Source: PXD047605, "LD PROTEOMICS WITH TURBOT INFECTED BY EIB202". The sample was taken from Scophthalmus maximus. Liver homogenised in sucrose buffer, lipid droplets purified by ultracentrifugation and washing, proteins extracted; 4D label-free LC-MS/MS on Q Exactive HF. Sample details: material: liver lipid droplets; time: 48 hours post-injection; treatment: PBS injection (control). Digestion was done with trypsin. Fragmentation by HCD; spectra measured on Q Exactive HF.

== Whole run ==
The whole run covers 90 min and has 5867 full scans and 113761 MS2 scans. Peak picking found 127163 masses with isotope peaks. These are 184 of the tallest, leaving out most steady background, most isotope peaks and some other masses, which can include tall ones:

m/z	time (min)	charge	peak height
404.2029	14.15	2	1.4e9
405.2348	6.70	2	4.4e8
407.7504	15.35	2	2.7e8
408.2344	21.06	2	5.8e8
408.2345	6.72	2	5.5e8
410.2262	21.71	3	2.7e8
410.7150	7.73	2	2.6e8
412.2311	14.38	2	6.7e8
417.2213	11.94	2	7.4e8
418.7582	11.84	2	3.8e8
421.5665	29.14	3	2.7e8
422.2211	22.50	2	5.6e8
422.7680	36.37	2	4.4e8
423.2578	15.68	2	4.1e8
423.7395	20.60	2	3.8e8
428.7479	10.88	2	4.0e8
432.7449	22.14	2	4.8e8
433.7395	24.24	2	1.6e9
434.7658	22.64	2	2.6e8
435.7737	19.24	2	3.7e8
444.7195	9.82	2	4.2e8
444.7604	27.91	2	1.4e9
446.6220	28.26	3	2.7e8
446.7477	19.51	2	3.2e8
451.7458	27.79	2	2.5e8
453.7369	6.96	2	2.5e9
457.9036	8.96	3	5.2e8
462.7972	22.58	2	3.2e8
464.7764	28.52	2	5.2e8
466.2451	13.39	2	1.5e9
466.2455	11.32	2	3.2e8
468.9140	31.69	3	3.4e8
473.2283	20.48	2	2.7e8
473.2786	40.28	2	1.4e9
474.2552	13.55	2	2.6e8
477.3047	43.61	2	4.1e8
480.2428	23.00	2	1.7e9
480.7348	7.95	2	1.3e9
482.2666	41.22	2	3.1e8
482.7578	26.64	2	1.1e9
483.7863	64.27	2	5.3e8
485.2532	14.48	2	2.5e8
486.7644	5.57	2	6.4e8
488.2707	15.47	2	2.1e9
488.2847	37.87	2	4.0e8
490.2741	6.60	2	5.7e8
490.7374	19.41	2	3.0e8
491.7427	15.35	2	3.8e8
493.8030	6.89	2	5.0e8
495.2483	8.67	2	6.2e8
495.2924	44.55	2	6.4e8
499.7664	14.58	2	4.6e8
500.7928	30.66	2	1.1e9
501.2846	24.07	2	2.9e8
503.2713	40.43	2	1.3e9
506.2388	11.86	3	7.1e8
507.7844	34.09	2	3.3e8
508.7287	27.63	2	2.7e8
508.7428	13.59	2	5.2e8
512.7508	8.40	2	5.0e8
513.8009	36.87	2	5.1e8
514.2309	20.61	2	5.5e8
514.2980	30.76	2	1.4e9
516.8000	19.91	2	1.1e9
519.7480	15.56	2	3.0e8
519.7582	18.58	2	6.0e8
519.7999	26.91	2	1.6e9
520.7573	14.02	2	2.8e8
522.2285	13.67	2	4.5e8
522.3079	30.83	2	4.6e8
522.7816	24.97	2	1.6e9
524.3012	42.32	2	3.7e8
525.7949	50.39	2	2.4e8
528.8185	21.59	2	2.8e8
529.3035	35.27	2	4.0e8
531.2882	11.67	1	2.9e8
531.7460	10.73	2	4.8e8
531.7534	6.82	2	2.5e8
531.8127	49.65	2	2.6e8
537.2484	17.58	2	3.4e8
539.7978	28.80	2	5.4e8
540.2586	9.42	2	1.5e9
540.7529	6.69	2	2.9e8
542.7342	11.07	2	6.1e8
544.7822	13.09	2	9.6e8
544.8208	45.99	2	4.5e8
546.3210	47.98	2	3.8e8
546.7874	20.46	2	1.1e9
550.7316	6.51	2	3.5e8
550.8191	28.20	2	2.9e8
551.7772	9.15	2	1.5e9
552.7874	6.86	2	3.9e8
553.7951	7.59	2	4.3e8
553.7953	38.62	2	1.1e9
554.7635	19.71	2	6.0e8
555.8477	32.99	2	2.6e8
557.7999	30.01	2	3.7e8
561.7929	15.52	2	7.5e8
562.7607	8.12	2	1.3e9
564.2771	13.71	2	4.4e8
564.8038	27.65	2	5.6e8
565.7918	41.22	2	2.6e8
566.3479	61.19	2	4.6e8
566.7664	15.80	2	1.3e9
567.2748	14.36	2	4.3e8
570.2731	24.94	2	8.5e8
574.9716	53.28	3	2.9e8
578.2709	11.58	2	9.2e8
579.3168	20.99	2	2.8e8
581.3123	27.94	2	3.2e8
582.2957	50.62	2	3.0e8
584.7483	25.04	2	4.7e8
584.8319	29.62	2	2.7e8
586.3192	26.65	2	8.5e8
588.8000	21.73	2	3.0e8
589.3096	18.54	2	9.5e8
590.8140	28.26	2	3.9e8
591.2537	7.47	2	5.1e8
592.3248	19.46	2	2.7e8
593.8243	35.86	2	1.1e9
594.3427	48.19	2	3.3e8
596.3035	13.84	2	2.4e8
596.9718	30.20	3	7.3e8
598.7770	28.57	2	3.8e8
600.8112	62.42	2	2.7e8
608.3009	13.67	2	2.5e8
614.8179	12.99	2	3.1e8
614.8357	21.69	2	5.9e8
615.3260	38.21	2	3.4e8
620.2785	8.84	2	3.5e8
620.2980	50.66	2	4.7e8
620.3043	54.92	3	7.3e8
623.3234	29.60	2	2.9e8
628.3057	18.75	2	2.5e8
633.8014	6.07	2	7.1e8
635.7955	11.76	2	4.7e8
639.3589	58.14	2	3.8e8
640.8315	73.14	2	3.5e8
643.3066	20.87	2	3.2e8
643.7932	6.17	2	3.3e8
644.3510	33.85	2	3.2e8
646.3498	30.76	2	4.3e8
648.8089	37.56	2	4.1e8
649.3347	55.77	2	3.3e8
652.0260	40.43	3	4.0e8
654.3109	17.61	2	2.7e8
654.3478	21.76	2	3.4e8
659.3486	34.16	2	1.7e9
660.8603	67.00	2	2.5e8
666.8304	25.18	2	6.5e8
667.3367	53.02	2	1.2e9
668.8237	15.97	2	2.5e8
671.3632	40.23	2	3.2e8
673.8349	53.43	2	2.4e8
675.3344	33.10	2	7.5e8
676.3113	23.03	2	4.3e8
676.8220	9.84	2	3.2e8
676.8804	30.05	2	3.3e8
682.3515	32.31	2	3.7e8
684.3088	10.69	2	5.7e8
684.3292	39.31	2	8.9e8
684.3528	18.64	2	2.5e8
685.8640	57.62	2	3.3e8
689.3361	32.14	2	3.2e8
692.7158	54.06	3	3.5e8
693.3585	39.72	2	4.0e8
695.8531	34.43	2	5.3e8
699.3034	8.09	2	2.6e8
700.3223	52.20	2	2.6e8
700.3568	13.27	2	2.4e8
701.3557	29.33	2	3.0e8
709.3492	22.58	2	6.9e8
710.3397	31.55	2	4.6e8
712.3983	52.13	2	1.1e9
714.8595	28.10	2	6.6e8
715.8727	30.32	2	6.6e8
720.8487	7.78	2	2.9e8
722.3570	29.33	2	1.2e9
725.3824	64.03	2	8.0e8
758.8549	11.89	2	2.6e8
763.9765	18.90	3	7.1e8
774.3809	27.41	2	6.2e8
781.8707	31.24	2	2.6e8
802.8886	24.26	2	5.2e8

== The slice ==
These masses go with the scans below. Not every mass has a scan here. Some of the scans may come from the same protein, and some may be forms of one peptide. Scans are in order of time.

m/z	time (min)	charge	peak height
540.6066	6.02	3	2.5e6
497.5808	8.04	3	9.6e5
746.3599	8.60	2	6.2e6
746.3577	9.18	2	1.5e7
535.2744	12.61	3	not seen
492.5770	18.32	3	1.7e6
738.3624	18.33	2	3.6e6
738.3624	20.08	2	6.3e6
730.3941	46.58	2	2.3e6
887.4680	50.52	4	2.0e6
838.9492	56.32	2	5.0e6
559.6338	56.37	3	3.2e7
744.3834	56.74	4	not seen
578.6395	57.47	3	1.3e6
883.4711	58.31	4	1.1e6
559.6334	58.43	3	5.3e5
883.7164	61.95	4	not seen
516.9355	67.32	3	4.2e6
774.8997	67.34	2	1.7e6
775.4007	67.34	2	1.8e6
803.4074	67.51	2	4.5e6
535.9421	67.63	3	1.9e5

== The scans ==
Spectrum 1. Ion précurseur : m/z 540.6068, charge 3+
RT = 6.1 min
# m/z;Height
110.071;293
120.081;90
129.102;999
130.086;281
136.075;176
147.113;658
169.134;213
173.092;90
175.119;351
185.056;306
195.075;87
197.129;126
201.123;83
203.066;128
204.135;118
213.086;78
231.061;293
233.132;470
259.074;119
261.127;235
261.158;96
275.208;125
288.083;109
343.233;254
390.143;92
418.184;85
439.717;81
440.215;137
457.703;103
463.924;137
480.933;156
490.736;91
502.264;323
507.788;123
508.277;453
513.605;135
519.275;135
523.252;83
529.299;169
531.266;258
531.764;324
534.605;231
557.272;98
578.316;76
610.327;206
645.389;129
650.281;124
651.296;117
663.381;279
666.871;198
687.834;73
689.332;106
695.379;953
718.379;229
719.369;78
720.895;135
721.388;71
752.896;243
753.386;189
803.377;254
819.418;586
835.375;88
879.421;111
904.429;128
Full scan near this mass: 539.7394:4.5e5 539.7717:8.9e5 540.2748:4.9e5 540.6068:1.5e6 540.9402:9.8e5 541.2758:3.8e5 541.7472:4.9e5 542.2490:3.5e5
Peptide: DN[Deamidated]GIRPSSM[Oxidation]EQLKK (probable, 95%)
Assigned peaks:
129.102,y1-H2O
695.379,y12++
147.113,y1
502.264,y13+++
231.061,b2
130.086,y1-NH3
663.381,y12-CH4SO++
752.896,y13++
534.605,precursor-H2O+++
610.327,y10++
666.871,y11++
463.924,y12+++
519.275,precursor-CH4SO+++
720.895,y13-CH4SO++
645.389,y5
203.066,a2
275.208,y2
288.083,b3
557.272,b5

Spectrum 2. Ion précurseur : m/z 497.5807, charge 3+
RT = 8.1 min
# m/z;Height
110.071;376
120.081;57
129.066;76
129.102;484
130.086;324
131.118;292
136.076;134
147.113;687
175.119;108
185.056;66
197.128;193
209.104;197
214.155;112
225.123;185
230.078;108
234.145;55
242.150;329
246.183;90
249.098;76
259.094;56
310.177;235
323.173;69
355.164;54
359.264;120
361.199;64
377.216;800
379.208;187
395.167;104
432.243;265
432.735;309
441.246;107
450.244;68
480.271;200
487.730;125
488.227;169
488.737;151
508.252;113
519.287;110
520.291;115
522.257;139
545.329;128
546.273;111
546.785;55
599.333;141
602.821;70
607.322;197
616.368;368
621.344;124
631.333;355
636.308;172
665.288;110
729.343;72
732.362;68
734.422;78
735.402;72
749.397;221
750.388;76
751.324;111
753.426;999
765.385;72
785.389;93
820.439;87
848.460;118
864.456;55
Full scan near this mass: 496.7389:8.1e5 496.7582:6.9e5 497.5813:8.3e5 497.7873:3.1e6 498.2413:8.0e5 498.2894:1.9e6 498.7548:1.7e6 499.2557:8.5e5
Peptide: DNGIRPSSM[Oxidation]EQLK (probable, 90%)
Assigned peaks:
147.113,y1
129.102,y1-H2O
631.333,y11++
130.086,y1-NH3
636.308,b6-NH3
599.333,y11-CH4SO++
230.078,b2
602.821,y10++
Probably co-isolated: LQHAADLVK (2+), giving b2 242.150, y2 246.183, y3 359.264, b3 379.208, b4 450.244, y5 545.329, y6 616.368, b7 749.397, y7 753.426, b8 848.460

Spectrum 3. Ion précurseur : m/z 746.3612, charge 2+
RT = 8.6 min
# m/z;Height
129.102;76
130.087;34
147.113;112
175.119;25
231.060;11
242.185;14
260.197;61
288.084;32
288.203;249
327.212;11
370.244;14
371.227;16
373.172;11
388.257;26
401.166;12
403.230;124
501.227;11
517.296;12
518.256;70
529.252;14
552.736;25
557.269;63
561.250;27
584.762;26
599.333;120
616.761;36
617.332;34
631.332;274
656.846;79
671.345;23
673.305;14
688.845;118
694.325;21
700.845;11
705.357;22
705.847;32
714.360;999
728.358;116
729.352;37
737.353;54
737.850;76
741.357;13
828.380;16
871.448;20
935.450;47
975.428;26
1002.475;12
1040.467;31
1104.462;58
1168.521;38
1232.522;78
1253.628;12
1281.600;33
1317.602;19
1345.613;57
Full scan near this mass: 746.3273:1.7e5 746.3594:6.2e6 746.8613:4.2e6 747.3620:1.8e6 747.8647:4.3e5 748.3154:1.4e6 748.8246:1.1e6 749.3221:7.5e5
Compared with scan 2, this peptide measures about 0.99 Da heavier. Recurring here: scan 2's y1 and y11++. Moved by the same mass: scan 2's b2 to 231.060.
Peptide: DN[Deamidated]GIRPSSM[Oxidation]EQLK (secure, 99%)
Assigned peaks:
714.360,precursor-CH4SO++
631.332,y11++
599.333,y11-CH4SO++
688.845,y12++
147.113,y1
656.846,y12-CH4SO++
1232.522,b11
737.850,precursor-NH3++
129.102,y1-H2O
557.269,b5
260.197,y2
1104.462,b10
1345.613,b12
737.353,precursor-H2O++
935.450,y8
1168.521,b11-CH4SO
616.761,b11++
130.087,y1-NH3
1281.600,b12-CH4SO
288.084,b3
1040.467,b10-CH4SO
388.257,y3
975.428,b9
552.736,b10++
871.448,y8-CH4SO
828.380,b8
371.227,y3-NH3
370.244,y3-H2O
242.185,y2-H2O
673.305,b12++
741.357,b7
517.296,y4
401.166,b4
327.212,int. GIR
373.172,a4
231.060,b2

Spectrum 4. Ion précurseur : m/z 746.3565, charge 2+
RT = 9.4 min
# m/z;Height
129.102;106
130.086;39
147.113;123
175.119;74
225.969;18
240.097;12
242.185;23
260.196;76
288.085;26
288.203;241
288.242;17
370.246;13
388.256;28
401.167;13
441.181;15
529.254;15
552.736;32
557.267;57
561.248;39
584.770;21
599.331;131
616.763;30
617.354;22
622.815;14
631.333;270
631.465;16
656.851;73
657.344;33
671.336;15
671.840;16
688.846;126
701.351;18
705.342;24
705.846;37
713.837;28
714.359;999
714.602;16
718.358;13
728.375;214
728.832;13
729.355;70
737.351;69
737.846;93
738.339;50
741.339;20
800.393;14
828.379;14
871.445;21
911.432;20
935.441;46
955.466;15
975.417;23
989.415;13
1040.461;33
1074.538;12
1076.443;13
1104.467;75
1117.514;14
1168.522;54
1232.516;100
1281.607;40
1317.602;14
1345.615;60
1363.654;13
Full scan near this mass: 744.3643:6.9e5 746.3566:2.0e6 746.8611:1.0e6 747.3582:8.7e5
Same precursor as scan 3. Recurring here: scan 3's b11++, b12, y1, y2, y3, y8, y11++ and y12++.
Peptide: DN[Deamidated]GIRPSSM[Oxidation]EQLK (secure, 98%)
Assigned peaks:
714.359,precursor-CH4SO++
631.333,y11++
599.331,y11-CH4SO++
688.846,y12++
147.113,y1
129.102,y1-H2O
1232.516,b11
737.846,precursor-NH3++
260.196,y2
1104.467,b10
656.851,y12-CH4SO++
737.351,precursor-H2O++
1345.615,b12
557.267,b5
1168.522,b11-CH4SO
935.441,y8
1281.607,b12-CH4SO
130.086,y1-NH3
1040.461,b10-CH4SO
552.736,b10++
616.763,b11++
388.256,y3
288.085,b3
975.417,b9
242.185,y2-H2O
622.815,y11-NH3++
800.393,a8
828.379,b8
370.246,y3-H2O
401.167,b4

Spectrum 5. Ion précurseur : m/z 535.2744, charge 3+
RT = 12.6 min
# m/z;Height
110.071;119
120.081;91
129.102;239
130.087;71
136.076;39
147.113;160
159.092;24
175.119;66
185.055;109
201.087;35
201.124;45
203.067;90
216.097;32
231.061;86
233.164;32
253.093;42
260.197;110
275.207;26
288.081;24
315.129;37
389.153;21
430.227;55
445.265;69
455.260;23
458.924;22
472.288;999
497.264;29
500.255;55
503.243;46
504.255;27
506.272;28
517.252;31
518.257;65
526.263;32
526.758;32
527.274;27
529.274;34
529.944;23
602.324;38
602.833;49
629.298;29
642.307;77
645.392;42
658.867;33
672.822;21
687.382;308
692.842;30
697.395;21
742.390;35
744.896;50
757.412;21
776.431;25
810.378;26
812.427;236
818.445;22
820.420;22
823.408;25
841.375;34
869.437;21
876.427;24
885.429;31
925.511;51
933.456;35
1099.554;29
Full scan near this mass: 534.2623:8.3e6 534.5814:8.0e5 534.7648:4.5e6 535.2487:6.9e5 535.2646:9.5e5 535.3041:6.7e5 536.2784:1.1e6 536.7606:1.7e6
Relative to scan 1, the neutral mass is about 16.00 Da lighter. The peaks in common include that scan's b2, b3, y1, y2 and y5. Moved by the same mass, divided by the ion's charge: that scan's y10++ to 602.324, y11++ to 658.867, y12++ to 687.382, y13++ to 744.896.
Peptide: DN[Deamidated]GIRPSSMEQLKK (secure, 99%)
Assigned peaks:
687.382,y12++
129.102,y1-H2O
147.113,y1
203.067,a2
231.061,b2
130.087,y1-NH3
744.896,y13++
645.392,y5
602.324,y10++
529.274,precursor-H2O+++
658.867,y11++
275.207,y2
810.378,b8-H2O
776.431,y6
288.081,b3

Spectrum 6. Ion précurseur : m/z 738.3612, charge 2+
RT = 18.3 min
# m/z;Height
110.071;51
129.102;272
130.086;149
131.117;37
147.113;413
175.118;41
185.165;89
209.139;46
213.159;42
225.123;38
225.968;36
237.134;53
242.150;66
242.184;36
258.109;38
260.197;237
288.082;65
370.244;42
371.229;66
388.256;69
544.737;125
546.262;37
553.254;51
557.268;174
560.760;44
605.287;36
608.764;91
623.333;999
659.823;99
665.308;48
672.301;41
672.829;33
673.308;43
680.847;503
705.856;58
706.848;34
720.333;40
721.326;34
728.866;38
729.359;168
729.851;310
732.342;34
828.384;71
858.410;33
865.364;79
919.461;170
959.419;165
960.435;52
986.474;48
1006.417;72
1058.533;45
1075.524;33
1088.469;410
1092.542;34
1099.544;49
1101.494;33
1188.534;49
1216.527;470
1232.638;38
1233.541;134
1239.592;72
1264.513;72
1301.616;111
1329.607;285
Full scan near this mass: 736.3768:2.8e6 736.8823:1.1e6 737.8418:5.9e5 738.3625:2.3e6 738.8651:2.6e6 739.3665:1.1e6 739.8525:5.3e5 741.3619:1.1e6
Against scan 4, this peptide measures about 15.99 Da lighter. The peaks in common include that scan's b3, b5, b8, y1, y2 and y3. Shifted by that mass, divided by the ion's charge: that scan's b9 to 959.419, b10 to 1088.469, b10++ to 544.737, b11 to 1216.527, b11++ to 608.764.
Peptide: DN[Deamidated]GIRPSSMEQLK (secure, 99%)
Assigned peaks:
623.333,y11++
680.847,y12++
1216.527,b11
147.113,y1
1088.469,b10
729.851,precursor-NH3++
1329.607,b12
129.102,y1-H2O
260.197,y2
557.268,b5
919.461,y8
729.359,precursor-H2O++
959.419,b9
130.086,y1-NH3
544.737,b10++
1301.616,a12
608.764,b11++
828.384,b8
388.256,y3
242.150,int. QL
371.229,y3-NH3
288.082,b3
1188.534,a11
665.308,b12++
1058.533,y9-NH3
370.244,y3-H2O
258.109,int. EQ
242.184,y2-H2O

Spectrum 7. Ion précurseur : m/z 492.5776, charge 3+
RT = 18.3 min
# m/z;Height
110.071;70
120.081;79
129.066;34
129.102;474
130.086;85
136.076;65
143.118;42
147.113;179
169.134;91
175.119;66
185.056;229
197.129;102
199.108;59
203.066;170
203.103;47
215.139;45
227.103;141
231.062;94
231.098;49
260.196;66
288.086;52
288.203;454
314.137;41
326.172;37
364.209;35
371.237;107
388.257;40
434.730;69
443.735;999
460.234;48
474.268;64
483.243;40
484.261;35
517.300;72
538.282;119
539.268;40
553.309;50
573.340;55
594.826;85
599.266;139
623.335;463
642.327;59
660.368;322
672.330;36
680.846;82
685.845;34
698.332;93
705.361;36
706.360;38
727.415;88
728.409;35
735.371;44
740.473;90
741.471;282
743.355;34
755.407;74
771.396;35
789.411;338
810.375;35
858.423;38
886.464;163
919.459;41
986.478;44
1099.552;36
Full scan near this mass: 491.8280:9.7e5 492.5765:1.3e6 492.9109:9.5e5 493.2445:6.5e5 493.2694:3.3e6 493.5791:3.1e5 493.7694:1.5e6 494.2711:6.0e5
Same neutral mass as scan 6, at another charge and at about the same time. The peaks in common include scan 6's b3, y1, y2, y3, y8, y11++ and y12++.
Peptide: DN[Deamidated]GIRPSSMEQLK (secure, 99%)
Assigned peaks:
129.102,y1-H2O
623.335,y11++
147.113,y1
203.066,a2
538.282,y9++
231.062,b2
130.086,y1-NH3
594.826,y10++
680.846,y12++
517.300,y4
260.196,y2
288.086,b3
460.234,y8++
735.371,y6
919.459,y8
388.257,y3
672.330,y12-NH3++
810.375,b8-H2O

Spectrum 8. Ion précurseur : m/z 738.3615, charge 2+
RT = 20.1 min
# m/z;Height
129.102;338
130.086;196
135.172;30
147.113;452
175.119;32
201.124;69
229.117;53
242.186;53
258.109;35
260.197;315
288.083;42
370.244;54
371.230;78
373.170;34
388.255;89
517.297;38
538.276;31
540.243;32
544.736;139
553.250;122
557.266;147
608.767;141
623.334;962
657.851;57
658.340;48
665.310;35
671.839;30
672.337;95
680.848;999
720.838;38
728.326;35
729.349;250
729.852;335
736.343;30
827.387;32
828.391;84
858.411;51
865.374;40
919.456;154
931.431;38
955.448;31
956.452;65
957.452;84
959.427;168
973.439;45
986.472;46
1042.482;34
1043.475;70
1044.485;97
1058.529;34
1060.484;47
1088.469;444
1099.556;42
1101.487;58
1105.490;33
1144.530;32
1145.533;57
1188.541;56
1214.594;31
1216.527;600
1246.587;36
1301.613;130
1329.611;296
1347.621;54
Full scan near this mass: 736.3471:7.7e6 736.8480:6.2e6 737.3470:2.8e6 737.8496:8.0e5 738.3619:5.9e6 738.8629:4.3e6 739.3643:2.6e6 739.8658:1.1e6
Same precursor as scan 6, but 2 min later. The peaks in common include that scan's b12, b12++, y1, y2, y3, y8, y11++ and y12++.
Peptide: DN[Deamidated]GIRPSSMEQLK (secure, 99%)
Assigned peaks:
680.848,y12++
623.334,y11++
1216.527,b11
147.113,y1
1088.469,b10
129.102,y1-H2O
729.852,precursor-NH3++
260.197,y2
1329.611,b12
130.086,y1-NH3
959.427,b9
919.456,y8
557.266,b5
608.767,b11++
544.736,b10++
1301.613,a12
672.337,y12-NH3++
388.255,y3
828.391,b8
371.230,y3-NH3
370.244,y3-H2O
242.186,y2-H2O
288.083,b3
517.297,y4
931.431,a9
665.310,b12++
258.109,int. EQ
1058.529,y9-NH3
540.243,b5-NH3
538.276,y9++
671.839,y12-H2O++

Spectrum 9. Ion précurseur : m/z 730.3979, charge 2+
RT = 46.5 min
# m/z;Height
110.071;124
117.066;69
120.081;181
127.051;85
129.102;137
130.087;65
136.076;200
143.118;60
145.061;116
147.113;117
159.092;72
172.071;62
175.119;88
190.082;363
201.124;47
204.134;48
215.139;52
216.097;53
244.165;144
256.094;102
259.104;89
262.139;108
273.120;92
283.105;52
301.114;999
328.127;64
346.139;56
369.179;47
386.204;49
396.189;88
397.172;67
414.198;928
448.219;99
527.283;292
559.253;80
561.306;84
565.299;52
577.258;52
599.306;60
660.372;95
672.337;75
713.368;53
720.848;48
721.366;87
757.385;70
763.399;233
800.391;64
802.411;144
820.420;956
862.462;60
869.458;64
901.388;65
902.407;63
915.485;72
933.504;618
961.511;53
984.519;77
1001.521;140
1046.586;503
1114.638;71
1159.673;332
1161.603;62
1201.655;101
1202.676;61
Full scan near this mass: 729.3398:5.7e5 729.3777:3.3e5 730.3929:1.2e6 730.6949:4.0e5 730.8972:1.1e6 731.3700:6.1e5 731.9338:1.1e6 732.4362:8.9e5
Peptide: [Carbamidomethyl]-DQLLLGPTYGTPK (uncertain, 55%) / D[Carbamidomethyl]QLLLGPTYGTPK (outside chance, 15%) / another sequence or form (outside chance, 30%)
The doubt is over which residue is modified.
Assigned peaks under the best match:
301.114,b2
820.420,y8
414.198,b3
933.504,y9
1046.586,y10
1159.673,y11
527.283,b4
763.399,y7
136.076,imm(Y)
244.165,y2
802.411,y8-H2O
129.102,y1-H2O
147.113,y1
145.061,a1
273.120,a2
396.189,b3-H2O
397.172,b3-NH3
130.087,y1-NH3
283.105,b2-H2O
565.299,y5
386.204,a3

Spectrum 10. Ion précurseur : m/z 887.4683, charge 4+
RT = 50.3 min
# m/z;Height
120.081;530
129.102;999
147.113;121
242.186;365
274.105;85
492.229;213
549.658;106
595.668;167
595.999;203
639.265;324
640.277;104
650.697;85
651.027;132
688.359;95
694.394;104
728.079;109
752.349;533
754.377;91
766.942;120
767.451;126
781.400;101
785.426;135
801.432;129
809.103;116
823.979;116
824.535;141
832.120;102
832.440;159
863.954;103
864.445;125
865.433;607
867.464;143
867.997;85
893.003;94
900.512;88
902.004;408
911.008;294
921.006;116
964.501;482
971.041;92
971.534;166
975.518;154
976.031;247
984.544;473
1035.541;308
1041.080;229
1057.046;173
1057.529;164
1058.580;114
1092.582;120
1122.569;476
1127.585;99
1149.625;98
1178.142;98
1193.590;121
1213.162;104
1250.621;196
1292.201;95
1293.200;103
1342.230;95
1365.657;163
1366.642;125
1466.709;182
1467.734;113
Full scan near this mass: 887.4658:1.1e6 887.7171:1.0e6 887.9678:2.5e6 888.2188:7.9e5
Peptide: LKPAFIKPHGTVTAANSSFLTDGASAVLIM[Oxidation]SEEK (secure, 99%)
Assigned peaks:
129.102,y1-H2O
865.433,y7
752.349,y6
120.081,imm(F)
964.501,y8
1122.569,y10
984.544,b19++
902.004,b18-H2O++
242.186,b2
639.265,y5
1035.541,y9
911.008,b18++
976.031,b19-NH3++
1041.080,b20++
492.229,y4
1250.621,y12
1466.709,y14
1365.657,y13
785.426,b23+++
801.432,y7-CH4SO
1366.642,y27-NH3++
147.113,y1
1193.590,y11
766.942,b15++
823.979,b16++
809.103,b24+++
1058.580,y10-CH4SO
728.079,b21+++
549.658,b16+++
1213.162,b24++
694.394,b20+++
781.400,y15-H2O++
1292.201,b26++
274.105,int. TDG

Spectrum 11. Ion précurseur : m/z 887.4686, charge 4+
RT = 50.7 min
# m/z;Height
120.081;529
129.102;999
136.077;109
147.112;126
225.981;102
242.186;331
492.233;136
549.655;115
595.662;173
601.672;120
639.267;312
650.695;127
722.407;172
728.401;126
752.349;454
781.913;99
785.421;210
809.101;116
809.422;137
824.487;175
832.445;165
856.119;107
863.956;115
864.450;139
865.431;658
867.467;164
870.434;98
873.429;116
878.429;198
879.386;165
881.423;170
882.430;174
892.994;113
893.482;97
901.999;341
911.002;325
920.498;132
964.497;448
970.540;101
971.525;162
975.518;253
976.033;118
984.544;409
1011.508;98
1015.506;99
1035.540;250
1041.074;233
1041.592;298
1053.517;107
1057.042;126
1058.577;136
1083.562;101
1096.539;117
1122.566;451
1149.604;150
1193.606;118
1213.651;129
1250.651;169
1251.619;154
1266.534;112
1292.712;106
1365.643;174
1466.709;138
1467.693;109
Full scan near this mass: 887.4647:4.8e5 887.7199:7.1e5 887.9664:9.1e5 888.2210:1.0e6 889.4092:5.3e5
Same precursor as scan 10 and at about the same time. Shared peaks include scan 10's y6, y7, y8, y9, y10, y11, y13 and y14.
Peptide: LKPAFIKPHGTVTAANSSFLTDGASAVLIM[Oxidation]SEEK (probable, 90%)
Assigned peaks:
129.102,y1-H2O
865.431,y7
120.081,imm(F)
752.349,y6
1122.566,y10
964.497,y8
984.544,b19++
901.999,b18-H2O++
242.186,b2
911.002,b18++
639.267,y5
975.518,b19-H2O++
1035.540,y9
1041.074,b20++
785.421,b23+++
1365.643,y13
1250.651,y12
1466.709,y14
492.233,y4
1058.577,y10-CH4SO
147.112,y1
1193.606,y11
976.033,b19-NH3++
809.101,b24+++
549.655,b16+++

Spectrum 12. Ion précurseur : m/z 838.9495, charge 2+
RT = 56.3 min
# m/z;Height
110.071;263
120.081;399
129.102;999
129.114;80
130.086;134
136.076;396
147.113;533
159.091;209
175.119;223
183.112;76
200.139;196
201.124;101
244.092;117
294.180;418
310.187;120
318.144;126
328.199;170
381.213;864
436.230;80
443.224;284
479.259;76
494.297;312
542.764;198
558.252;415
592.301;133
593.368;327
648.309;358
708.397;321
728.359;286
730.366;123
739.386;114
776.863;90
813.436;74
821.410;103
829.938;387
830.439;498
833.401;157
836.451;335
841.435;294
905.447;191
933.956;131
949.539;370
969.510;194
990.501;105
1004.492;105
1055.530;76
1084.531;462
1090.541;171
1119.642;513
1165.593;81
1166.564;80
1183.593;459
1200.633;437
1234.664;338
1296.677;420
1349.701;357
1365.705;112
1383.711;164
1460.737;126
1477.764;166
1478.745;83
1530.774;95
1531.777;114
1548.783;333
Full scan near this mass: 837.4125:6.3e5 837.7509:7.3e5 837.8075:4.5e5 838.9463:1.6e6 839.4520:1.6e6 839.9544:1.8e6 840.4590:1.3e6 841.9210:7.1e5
Peptide: KAQDDGLLQDVISFK (secure, 99%)
Assigned peaks:
129.102,y1-H2O
381.213,y3
147.113,y1
1119.642,y10
830.439,precursor-NH3++
1084.531,b10
1183.593,b11
1296.677,b12
294.180,y2
558.252,b5
120.081,imm(F)
829.938,precursor-H2O++
949.539,y8
1349.701,y12
1234.664,y11
836.451,y7
1548.783,y14
593.368,y5
708.397,y6
494.297,y4
841.435,b8
728.359,b7
443.224,b4
542.764,b10++
200.139,b2
969.510,b9
328.199,b3
1477.764,y13
1383.711,b13
130.086,y1-NH3
592.301,b11++
1460.737,y13-NH3
730.366,y13-H2O++
310.187,b3-H2O
244.092,int. QD
1531.777,y14-NH3
739.386,y13++
1365.705,b13-H2O
201.124,int. IS
1530.774,b14
1165.593,b11-H2O
1166.564,b11-NH3
183.112,b2-NH3

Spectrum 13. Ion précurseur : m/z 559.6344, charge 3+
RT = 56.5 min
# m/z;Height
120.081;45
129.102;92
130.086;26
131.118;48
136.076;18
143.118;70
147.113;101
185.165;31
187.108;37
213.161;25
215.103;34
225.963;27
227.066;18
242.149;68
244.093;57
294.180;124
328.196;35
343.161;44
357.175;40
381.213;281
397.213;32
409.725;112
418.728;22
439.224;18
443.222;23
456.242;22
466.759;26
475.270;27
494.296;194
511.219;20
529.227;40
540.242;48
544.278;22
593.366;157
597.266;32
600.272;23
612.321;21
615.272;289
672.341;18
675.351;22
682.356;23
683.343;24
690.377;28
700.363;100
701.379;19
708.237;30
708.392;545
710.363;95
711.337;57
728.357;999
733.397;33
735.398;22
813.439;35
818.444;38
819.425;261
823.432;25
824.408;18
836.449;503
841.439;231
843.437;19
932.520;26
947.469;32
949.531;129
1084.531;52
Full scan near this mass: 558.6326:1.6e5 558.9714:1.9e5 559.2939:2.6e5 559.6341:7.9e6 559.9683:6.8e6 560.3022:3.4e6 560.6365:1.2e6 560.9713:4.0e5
The same neutral mass as scan 12, at another charge and at about the same time. Shared peaks include that scan's y1, y2, y3, y4, y5, y6, y7 and y8.
Peptide: KAQDDGLLQDVISFK (secure, 99%)
Assigned peaks:
728.357,b7
708.392,y6
836.449,y7
615.272,b6
381.213,y3
819.425,y7-NH3
841.439,b8
494.296,y4
593.366,y5
949.531,y8
294.180,y2
409.725,y7-H2O++
147.113,y1
700.363,a7
129.102,y1-H2O
242.149,int. LQ
244.093,int. QD
1084.531,b10
540.242,b5-H2O
120.081,imm(F)
343.161,int. QDV
357.175,int. LQD
818.444,y7-H2O
187.108,int. DV-CO
328.196,b3
215.103,int. DV
597.266,b6-H2O
185.165,int. VI-CO
690.377,y6-H2O
475.270,y8++
466.759,y8-NH3++
130.086,y1-NH3
213.161,int. VI
823.432,b8-H2O
443.222,b4
418.728,y7++
675.351,y12++
456.242,int. LQDV
824.408,b8-NH3

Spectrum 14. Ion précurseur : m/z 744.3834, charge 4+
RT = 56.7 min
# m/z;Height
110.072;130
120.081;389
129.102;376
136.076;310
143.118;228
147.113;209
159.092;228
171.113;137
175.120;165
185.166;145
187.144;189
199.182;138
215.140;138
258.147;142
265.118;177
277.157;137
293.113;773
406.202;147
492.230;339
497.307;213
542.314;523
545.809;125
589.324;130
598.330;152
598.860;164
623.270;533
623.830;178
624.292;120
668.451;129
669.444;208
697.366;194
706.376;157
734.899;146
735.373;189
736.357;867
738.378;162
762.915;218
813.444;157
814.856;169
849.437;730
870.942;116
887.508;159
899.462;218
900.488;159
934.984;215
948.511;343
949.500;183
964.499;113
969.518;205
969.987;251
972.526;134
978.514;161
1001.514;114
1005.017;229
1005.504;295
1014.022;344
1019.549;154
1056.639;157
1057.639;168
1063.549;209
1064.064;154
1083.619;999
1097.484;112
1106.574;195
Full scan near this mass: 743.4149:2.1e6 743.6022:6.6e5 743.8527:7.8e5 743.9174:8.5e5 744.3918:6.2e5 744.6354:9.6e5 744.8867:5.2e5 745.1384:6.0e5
Peptide: IKPHGTVTAANSSFLTDGASAVLIMSEEK (secure, 99%)
Assigned peaks:
736.357,y6
849.437,y7
623.270,y5
120.081,imm(F)
129.102,y1-H2O
1014.022,b21++
948.511,y8
492.230,y4
1005.504,b21-NH3++
969.987,b20-NH3++
1005.017,b21-H2O++
143.118,int. AV-CO
899.462,b18++
762.915,b15++
934.984,b19++
147.113,y1
1063.549,b22++
1106.574,y10
697.366,b14-H2O++
187.144,int. LT-CO
623.830,b13-H2O++
978.514,b20++
887.508,b9-H2O
706.376,b14++
813.444,b16++
1019.549,y9
258.147,y2-H2O
215.140,int. LT
171.113,int. AV
110.072,imm(H)
589.324,b12++
545.809,b11++
870.942,b17++
1001.514,y9-H2O

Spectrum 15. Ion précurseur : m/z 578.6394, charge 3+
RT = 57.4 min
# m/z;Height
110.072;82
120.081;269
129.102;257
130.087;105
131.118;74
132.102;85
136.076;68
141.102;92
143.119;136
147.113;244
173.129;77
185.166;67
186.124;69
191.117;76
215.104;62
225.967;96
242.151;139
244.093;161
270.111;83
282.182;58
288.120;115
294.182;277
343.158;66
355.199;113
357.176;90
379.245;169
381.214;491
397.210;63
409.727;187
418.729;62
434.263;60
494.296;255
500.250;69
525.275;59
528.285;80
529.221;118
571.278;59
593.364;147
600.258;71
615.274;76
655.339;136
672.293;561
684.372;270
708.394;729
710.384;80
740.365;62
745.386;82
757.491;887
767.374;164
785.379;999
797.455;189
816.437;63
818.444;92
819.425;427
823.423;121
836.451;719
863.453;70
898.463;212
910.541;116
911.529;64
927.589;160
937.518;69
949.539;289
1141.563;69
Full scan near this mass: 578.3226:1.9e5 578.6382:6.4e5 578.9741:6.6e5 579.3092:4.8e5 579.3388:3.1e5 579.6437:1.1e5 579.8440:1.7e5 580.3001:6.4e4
Against scan 12, the neutral mass is about 57.01 Da heavier. Recurring here: that scan's y1, y2, y3, y4, y5, y6, y7 and y8. Shifted by that mass, divided by the ion's charge: scan 12's b5 to 615.274, b7 to 785.379, b8 to 898.463, b10 to 1141.563, b10++ to 571.278.
Peptide: [Carbamidomethyl]-KAQDDGLLQDVISFK (uncertain, 60%) / K[Carbamidomethyl]AQDDGLLQDVISFK (outside chance, 20%) / another sequence or form (outside chance, 20%)
The doubt is over which residue is modified.
Assigned peaks under the best match:
785.379,b7
708.394,y6
836.451,y7
672.293,b6
381.214,y3
819.425,y7-NH3
949.539,y8
294.182,y2
120.081,b2-H2O++
129.102,y1-H2O
494.296,y4
147.113,y1
898.463,b8
409.727,y7-H2O++
767.374,b7-H2O
244.093,int. QD
593.364,y5
242.151,int. LQ
130.087,y1-NH3
818.444,y7-H2O
357.176,int. LQD
615.274,b5
186.124,b1
500.250,b4
1141.563,b10
215.104,int. DV
418.729,y7++
571.278,b10++

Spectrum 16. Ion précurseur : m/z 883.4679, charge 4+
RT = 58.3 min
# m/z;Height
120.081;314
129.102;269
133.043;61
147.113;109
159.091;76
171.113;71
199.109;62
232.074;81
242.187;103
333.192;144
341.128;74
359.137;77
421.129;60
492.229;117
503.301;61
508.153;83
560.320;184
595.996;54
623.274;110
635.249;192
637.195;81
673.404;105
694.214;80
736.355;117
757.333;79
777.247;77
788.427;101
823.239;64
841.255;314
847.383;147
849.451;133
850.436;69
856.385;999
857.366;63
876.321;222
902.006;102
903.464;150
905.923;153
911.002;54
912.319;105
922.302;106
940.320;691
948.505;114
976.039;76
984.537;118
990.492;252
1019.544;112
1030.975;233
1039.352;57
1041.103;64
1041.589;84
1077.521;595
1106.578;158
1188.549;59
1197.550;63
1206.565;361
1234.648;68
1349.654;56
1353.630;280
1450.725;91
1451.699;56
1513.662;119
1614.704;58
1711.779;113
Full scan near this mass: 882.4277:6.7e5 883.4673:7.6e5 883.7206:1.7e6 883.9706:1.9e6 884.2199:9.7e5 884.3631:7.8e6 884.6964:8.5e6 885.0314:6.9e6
Relative to scan 10, this peptide measures about 16.00 Da lighter. Recurring here: that scan's b2, b18++, b19++, y1 and y4. Shifted by that mass: that scan's y5 to 623.274, y6 to 736.355, y7 to 849.451, y8 to 948.505, y9 to 1019.544.
Peptide: LKPAFIKPHGTVTAANSSFLTDGASAVLIMSEEK (probable, 90%)
Assigned peaks:
120.081,imm(F)
129.102,y1-H2O
1106.578,y10
849.451,y7
984.537,b19++
492.229,y4
736.355,y6
948.505,y8
1019.544,y9
623.274,y5
147.113,y1
242.187,b2
902.006,b18-H2O++
1450.725,y14
976.039,b19-NH3++
1234.648,y12
1349.654,y13
911.002,b18++
Probably co-isolated: AC[Carbamidomethyl]M[Oxidation]EEGM[Oxidation]VPTC[Carbamidomethyl]FESSDDLGGLWK (3+), giving b2 232.074, y2 333.192, y4 503.301, b4 508.153, y5 560.320, b5 637.195, y6 673.404, b6 694.214, y7 788.427, b7 841.255, y8 903.464, b8 940.320, y9 990.492, y10 1077.521, y11 1206.565, y12 1353.630, y13 1513.662, y14 1614.704

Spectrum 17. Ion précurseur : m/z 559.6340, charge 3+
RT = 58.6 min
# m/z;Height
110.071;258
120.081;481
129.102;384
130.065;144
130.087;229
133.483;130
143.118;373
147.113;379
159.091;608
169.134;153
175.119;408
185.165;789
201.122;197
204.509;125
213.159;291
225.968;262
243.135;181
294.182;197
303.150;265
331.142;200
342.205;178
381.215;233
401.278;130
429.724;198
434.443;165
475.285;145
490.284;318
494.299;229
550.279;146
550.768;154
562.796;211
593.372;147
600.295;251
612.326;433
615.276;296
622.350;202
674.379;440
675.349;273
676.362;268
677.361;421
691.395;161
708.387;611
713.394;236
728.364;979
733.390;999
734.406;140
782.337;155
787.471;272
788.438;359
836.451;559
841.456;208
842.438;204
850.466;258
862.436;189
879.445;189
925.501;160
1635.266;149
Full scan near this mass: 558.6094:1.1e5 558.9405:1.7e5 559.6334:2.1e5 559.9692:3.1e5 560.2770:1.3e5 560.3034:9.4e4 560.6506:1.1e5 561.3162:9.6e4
Same precursor as scan 13, but 2 min later. Shared peaks include scan 13's y1, y2, y3, y4, y5, y6, y7 and y12++.
Peptide: KAQDDGLLQDVISFK (secure, 99%)
Assigned peaks:
728.364,b7
708.387,y6
836.451,y7
120.081,imm(F)
129.102,y1-H2O
147.113,y1
615.276,b6
675.349,y12++
381.215,y3
494.299,y4
130.087,y1-NH3
841.456,b8
294.182,y2
593.372,y5

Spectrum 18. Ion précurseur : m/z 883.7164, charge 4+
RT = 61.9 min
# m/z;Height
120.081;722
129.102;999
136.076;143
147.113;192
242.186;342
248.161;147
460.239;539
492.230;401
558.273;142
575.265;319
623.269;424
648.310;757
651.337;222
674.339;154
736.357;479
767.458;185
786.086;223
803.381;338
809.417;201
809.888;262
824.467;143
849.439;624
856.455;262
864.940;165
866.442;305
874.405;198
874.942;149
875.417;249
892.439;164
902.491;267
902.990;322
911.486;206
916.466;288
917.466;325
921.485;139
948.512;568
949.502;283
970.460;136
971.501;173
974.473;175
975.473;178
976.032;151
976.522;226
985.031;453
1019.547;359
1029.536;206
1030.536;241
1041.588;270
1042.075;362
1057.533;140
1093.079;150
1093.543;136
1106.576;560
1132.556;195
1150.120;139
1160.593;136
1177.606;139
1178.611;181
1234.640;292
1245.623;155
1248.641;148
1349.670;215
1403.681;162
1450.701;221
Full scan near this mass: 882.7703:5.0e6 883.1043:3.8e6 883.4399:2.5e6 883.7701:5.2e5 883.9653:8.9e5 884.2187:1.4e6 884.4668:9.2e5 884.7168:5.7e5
Relative to scan 16, this peptide measures about 0.99 Da heavier. Shared peaks include scan 16's y6, y7, y8, y9, y10, y12, y13 and y14. Moved by the same mass, divided by the ion's charge: scan 16's b18++ to 911.486, b19++ to 985.031.
Peptide: LKPAFIKPHGTVTAAN[Deamidated]SSFLTDGASAVLIMSEEK (favoured, 70%) / another sequence or form (outside chance, 30%)
Assigned peaks:
129.102,y1-H2O
120.081,imm(F)
849.439,y7
948.512,y8
1106.576,y10
736.357,y6
985.031,b19++
623.269,y5
492.230,y4
1019.547,y9
242.186,b2
902.990,b18-NH3++
1234.640,y12
1041.588,b20++
902.491,b18-H2O++
976.522,b19-NH3++
1450.701,y14
1349.670,y13
911.486,b18++
809.417,b24+++
147.113,y1
1178.611,y11 13C
976.032,b19-H2O++
1248.641,b25-NH3++
824.467,b16++
1177.606,y11
1160.593,y11-NH3

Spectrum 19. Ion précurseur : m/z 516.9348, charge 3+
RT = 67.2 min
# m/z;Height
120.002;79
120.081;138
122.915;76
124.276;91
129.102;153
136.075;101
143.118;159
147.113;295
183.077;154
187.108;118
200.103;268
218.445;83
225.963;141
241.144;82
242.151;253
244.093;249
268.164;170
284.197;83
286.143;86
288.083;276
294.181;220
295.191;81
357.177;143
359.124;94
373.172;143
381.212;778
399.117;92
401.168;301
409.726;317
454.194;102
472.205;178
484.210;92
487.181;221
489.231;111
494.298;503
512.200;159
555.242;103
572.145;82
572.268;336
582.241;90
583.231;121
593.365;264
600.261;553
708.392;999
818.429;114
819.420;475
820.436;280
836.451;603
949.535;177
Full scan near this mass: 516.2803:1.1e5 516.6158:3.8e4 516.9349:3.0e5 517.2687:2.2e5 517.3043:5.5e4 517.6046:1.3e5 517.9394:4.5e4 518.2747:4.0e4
Relative to scan 17, this peptide measures about 128.10 Da lighter. Shared peaks include that scan's y1, y2, y3, y4, y5, y6 and y7. Moved by the same mass: scan 17's b6 to 487.181 (b5 here), b7 to 600.261 (b6 here).
Peptide: AQDDGLLQDVISFK (secure, 99%)
Assigned peaks:
708.392,y6
381.212,y3
836.451,y7
600.261,b6
494.298,y4
819.420,y7-NH3
572.268,a6
409.726,y7-H2O++
401.168,int. DDGL
147.113,y1
288.083,int. DDG
200.103,b2
593.365,y5
242.151,int. LQ
244.093,int. QD
487.181,b5
294.181,y2
949.535,y8
183.077,b2-NH3
129.102,y1-H2O
357.177,int. LQD
120.081,imm(F)
583.231,b6-NH3
284.197,int. GLL

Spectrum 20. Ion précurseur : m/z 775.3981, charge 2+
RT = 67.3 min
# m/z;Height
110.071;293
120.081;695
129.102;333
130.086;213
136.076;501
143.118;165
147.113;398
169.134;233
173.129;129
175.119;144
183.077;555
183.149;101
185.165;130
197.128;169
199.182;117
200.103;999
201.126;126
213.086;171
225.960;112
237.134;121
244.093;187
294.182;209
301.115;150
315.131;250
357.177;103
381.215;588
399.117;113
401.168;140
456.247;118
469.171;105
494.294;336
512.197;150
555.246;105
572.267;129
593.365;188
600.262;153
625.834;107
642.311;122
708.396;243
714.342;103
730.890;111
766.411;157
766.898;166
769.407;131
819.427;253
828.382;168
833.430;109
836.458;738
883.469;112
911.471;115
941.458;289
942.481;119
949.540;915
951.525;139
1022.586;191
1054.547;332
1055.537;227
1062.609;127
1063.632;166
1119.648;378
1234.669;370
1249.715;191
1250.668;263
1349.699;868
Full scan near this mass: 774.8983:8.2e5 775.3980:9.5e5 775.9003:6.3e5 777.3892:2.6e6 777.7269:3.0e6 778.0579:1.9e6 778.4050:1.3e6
Peptide: AQDDGLLQDVISFK selected as M+1 (secure, 99%)
Assigned peaks:
200.103,b2
949.540,y8
1349.699,y12
836.458,y7
120.081,imm(F)
381.215,y3
183.077,b2-NH3
147.113,y1
1119.648,y10
1234.669,y11
494.294,y4
129.102,y1-H2O
819.427,y7-NH3
315.131,b3
708.396,y6
130.086,y1-NH3
294.182,y2
593.365,y5
244.093,int. QD
600.262,b6
401.168,int. DDGL
173.129,int. IS-CO
572.267,a6
1062.609,y9
201.126,int. IS
456.247,int. LQDV
469.171,b5-H2O
357.177,int. LQD

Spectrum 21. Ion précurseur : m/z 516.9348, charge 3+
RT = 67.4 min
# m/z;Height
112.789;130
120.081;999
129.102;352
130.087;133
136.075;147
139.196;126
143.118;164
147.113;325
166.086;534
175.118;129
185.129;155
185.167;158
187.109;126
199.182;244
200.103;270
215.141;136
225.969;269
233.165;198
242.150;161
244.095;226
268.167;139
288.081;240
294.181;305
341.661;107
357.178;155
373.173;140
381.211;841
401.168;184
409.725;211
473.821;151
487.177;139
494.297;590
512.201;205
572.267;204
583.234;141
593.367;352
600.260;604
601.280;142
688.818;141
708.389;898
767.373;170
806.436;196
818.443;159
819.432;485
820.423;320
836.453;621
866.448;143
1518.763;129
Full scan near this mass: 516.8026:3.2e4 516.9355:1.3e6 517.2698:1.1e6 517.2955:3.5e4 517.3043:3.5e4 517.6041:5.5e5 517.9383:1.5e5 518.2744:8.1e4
Same precursor as scan 19 and at about the same time. The peaks in common include that scan's b6, y1, y2, y3, y4, y5, y6 and y7.
Peptide: AQDDGLLQDVISFK (secure, 99%)
Assigned peaks:
120.081,imm(F)
708.389,y6
381.211,y3
836.453,y7
600.260,b6
494.297,y4
819.432,y7-NH3
129.102,y1-H2O
593.367,y5
147.113,y1
294.181,y2
200.103,b2
288.081,int. DDG
244.095,int. QD
409.725,y7-H2O++
572.267,a6
401.168,int. DDGL
242.150,int. LQ
818.443,y7-H2O
357.178,int. LQD
583.234,b6-NH3
487.177,b5
130.087,y1-NH3

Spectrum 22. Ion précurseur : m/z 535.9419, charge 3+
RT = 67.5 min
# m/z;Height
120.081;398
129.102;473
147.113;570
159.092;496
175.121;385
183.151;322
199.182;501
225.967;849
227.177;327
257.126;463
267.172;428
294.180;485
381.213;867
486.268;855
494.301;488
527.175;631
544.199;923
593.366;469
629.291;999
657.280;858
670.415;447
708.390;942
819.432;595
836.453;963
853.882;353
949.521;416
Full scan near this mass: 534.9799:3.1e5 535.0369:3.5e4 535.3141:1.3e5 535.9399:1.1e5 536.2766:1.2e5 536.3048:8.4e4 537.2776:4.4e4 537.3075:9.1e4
Against scan 19, the neutral mass is about 57.02 Da heavier. Shared peaks include that scan's y1, y2, y3, y4, y5, y6, y7 and y8. Moved by the same mass: scan 19's b2 to 257.126, b5 to 544.199, b6 to 657.280.
Peptide: [Carbamidomethyl]-AQDDGLLQDVISFK (favoured, 70%) / another sequence or form (outside chance, 30%)
Assigned peaks:
629.291,a6
836.453,y7
708.390,y6
544.199,b5
381.213,y3
657.280,b6
527.175,b5-NH3
819.432,y7-NH3
147.113,y1
199.182,int. LL-CO
494.301,y4
294.180,y2
129.102,y1-H2O
593.366,y5
257.126,b2
949.521,y8
120.081,imm(F)
227.177,int. LL

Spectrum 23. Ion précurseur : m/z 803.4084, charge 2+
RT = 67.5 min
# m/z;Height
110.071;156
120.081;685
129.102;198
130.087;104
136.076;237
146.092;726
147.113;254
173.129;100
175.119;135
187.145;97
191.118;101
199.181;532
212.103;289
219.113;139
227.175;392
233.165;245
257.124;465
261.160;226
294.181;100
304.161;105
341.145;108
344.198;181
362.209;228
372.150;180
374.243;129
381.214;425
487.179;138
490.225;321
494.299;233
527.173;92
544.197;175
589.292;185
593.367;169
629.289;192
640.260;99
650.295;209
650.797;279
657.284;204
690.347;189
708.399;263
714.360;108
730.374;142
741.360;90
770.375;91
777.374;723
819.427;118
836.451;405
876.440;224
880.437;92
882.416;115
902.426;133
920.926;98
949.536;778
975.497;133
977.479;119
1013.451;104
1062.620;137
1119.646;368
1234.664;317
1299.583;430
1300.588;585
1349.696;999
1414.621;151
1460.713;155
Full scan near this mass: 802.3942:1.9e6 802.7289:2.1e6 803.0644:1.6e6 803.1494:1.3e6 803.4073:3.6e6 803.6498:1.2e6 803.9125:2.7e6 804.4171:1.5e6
Compared with scan 19, the neutral mass is about 57.02 Da heavier. Recurring here: scan 19's y1, y2, y3, y4, y5, y6, y7 and y8. Shifted by that mass: scan 19's b2 to 257.124, b5 to 544.197, b6 to 657.284.
Peptide: [Carbamidomethyl]-AQDDGLLQDVISFK (uncertain, 60%) / another sequence or form (uncertain, 40%)
Assigned peaks:
1349.696,y12
949.536,y8
120.081,imm(F)
199.181,int. LL-CO
257.124,b2
381.214,y3
836.451,y7
227.175,int. LL
1119.646,y10
1234.664,y11
708.399,y6
147.113,y1
494.299,y4
657.284,b6
129.102,y1-H2O
629.289,a6
372.150,b3
544.197,b5
593.367,y5
1460.713,y13-NH3
730.374,y13-H2O++
487.179,b4
1062.620,y9
819.427,y7-NH3
1013.451,b9
130.087,y1-NH3
294.181,y2
640.260,b6-NH3
527.173,b5-NH3
770.375,b7

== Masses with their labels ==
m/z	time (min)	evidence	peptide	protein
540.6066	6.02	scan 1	DN[Deamidated]GIRPSSM[Oxidation]EQLKK	Trifunctional enzyme subunit beta, mitochondrial (A0A2U9CUL4)
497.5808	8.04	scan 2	DNGIRPSSM[Oxidation]EQLK	Trifunctional enzyme subunit beta, mitochondrial (A0A2U9CUL4)
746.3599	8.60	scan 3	DN[Deamidated]GIRPSSM[Oxidation]EQLK	Trifunctional enzyme subunit beta, mitochondrial (A0A2U9CUL4)
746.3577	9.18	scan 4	DN[Deamidated]GIRPSSM[Oxidation]EQLK	Trifunctional enzyme subunit beta, mitochondrial (A0A2U9CUL4)
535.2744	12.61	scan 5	DN[Deamidated]GIRPSSMEQLKK	Trifunctional enzyme subunit beta, mitochondrial (A0A2U9CUL4)
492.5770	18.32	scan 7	DN[Deamidated]GIRPSSMEQLK	Trifunctional enzyme subunit beta, mitochondrial (A0A2U9CUL4)
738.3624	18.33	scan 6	DN[Deamidated]GIRPSSMEQLK	Trifunctional enzyme subunit beta, mitochondrial (A0A2U9CUL4)
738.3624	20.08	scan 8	DN[Deamidated]GIRPSSMEQLK	Trifunctional enzyme subunit beta, mitochondrial (A0A2U9CUL4)
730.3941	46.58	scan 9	[Carbamidomethyl]-DQLLLGPTYGTPK (uncertain)	Trifunctional enzyme subunit beta, mitochondrial (A0A2U9CUL4), if the peptide is right
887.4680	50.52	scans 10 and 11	LKPAFIKPHGTVTAANSSFLTDGASAVLIM[Oxidation]SEEK	Trifunctional enzyme subunit beta, mitochondrial (A0A2U9CUL4)
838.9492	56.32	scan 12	KAQDDGLLQDVISFK	Trifunctional enzyme subunit beta, mitochondrial (A0A2U9CUL4)
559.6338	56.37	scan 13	KAQDDGLLQDVISFK	Trifunctional enzyme subunit beta, mitochondrial (A0A2U9CUL4)
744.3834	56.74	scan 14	IKPHGTVTAANSSFLTDGASAVLIMSEEK	Trifunctional enzyme subunit beta, mitochondrial (A0A2U9CUL4)
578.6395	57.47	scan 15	[Carbamidomethyl]-KAQDDGLLQDVISFK (uncertain)	Trifunctional enzyme subunit beta, mitochondrial (A0A2U9CUL4), if the peptide is right
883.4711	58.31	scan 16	LKPAFIKPHGTVTAANSSFLTDGASAVLIMSEEK	Trifunctional enzyme subunit beta, mitochondrial (A0A2U9CUL4)
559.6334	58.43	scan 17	KAQDDGLLQDVISFK	Trifunctional enzyme subunit beta, mitochondrial (A0A2U9CUL4)
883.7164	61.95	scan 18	LKPAFIKPHGTVTAAN[Deamidated]SSFLTDGASAVLIMSEEK (uncertain)	Trifunctional enzyme subunit beta, mitochondrial (A0A2U9CUL4), if the peptide is right
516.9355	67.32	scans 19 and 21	AQDDGLLQDVISFK	Trifunctional enzyme subunit beta, mitochondrial (A0A2U9CUL4)
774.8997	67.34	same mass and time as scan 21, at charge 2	AQDDGLLQDVISFK	Trifunctional enzyme subunit beta, mitochondrial (A0A2U9CUL4)
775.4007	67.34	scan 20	AQDDGLLQDVISFK selected as M+1	Trifunctional enzyme subunit beta, mitochondrial (A0A2U9CUL4)
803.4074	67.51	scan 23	[Carbamidomethyl]-AQDDGLLQDVISFK (uncertain)	Trifunctional enzyme subunit beta, mitochondrial (A0A2U9CUL4), if the peptide is right
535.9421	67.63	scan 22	[Carbamidomethyl]-AQDDGLLQDVISFK (uncertain)	Trifunctional enzyme subunit beta, mitochondrial (A0A2U9CUL4), if the peptide is right

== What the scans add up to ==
- Scans 1, 2, 3, 4, 5, 6, 7, 8, 10, 11, 12, 13, 14, 16, 17, 19, 20 and 21: 6 peptides of Trifunctional enzyme subunit beta, mitochondrial (SMAX5B_000114, A0A2U9CUL4). These scans cover residues 253-267 and 277-324 of its 473 residues. Scans 9, 15, 18, 22 and 23 may belong here too.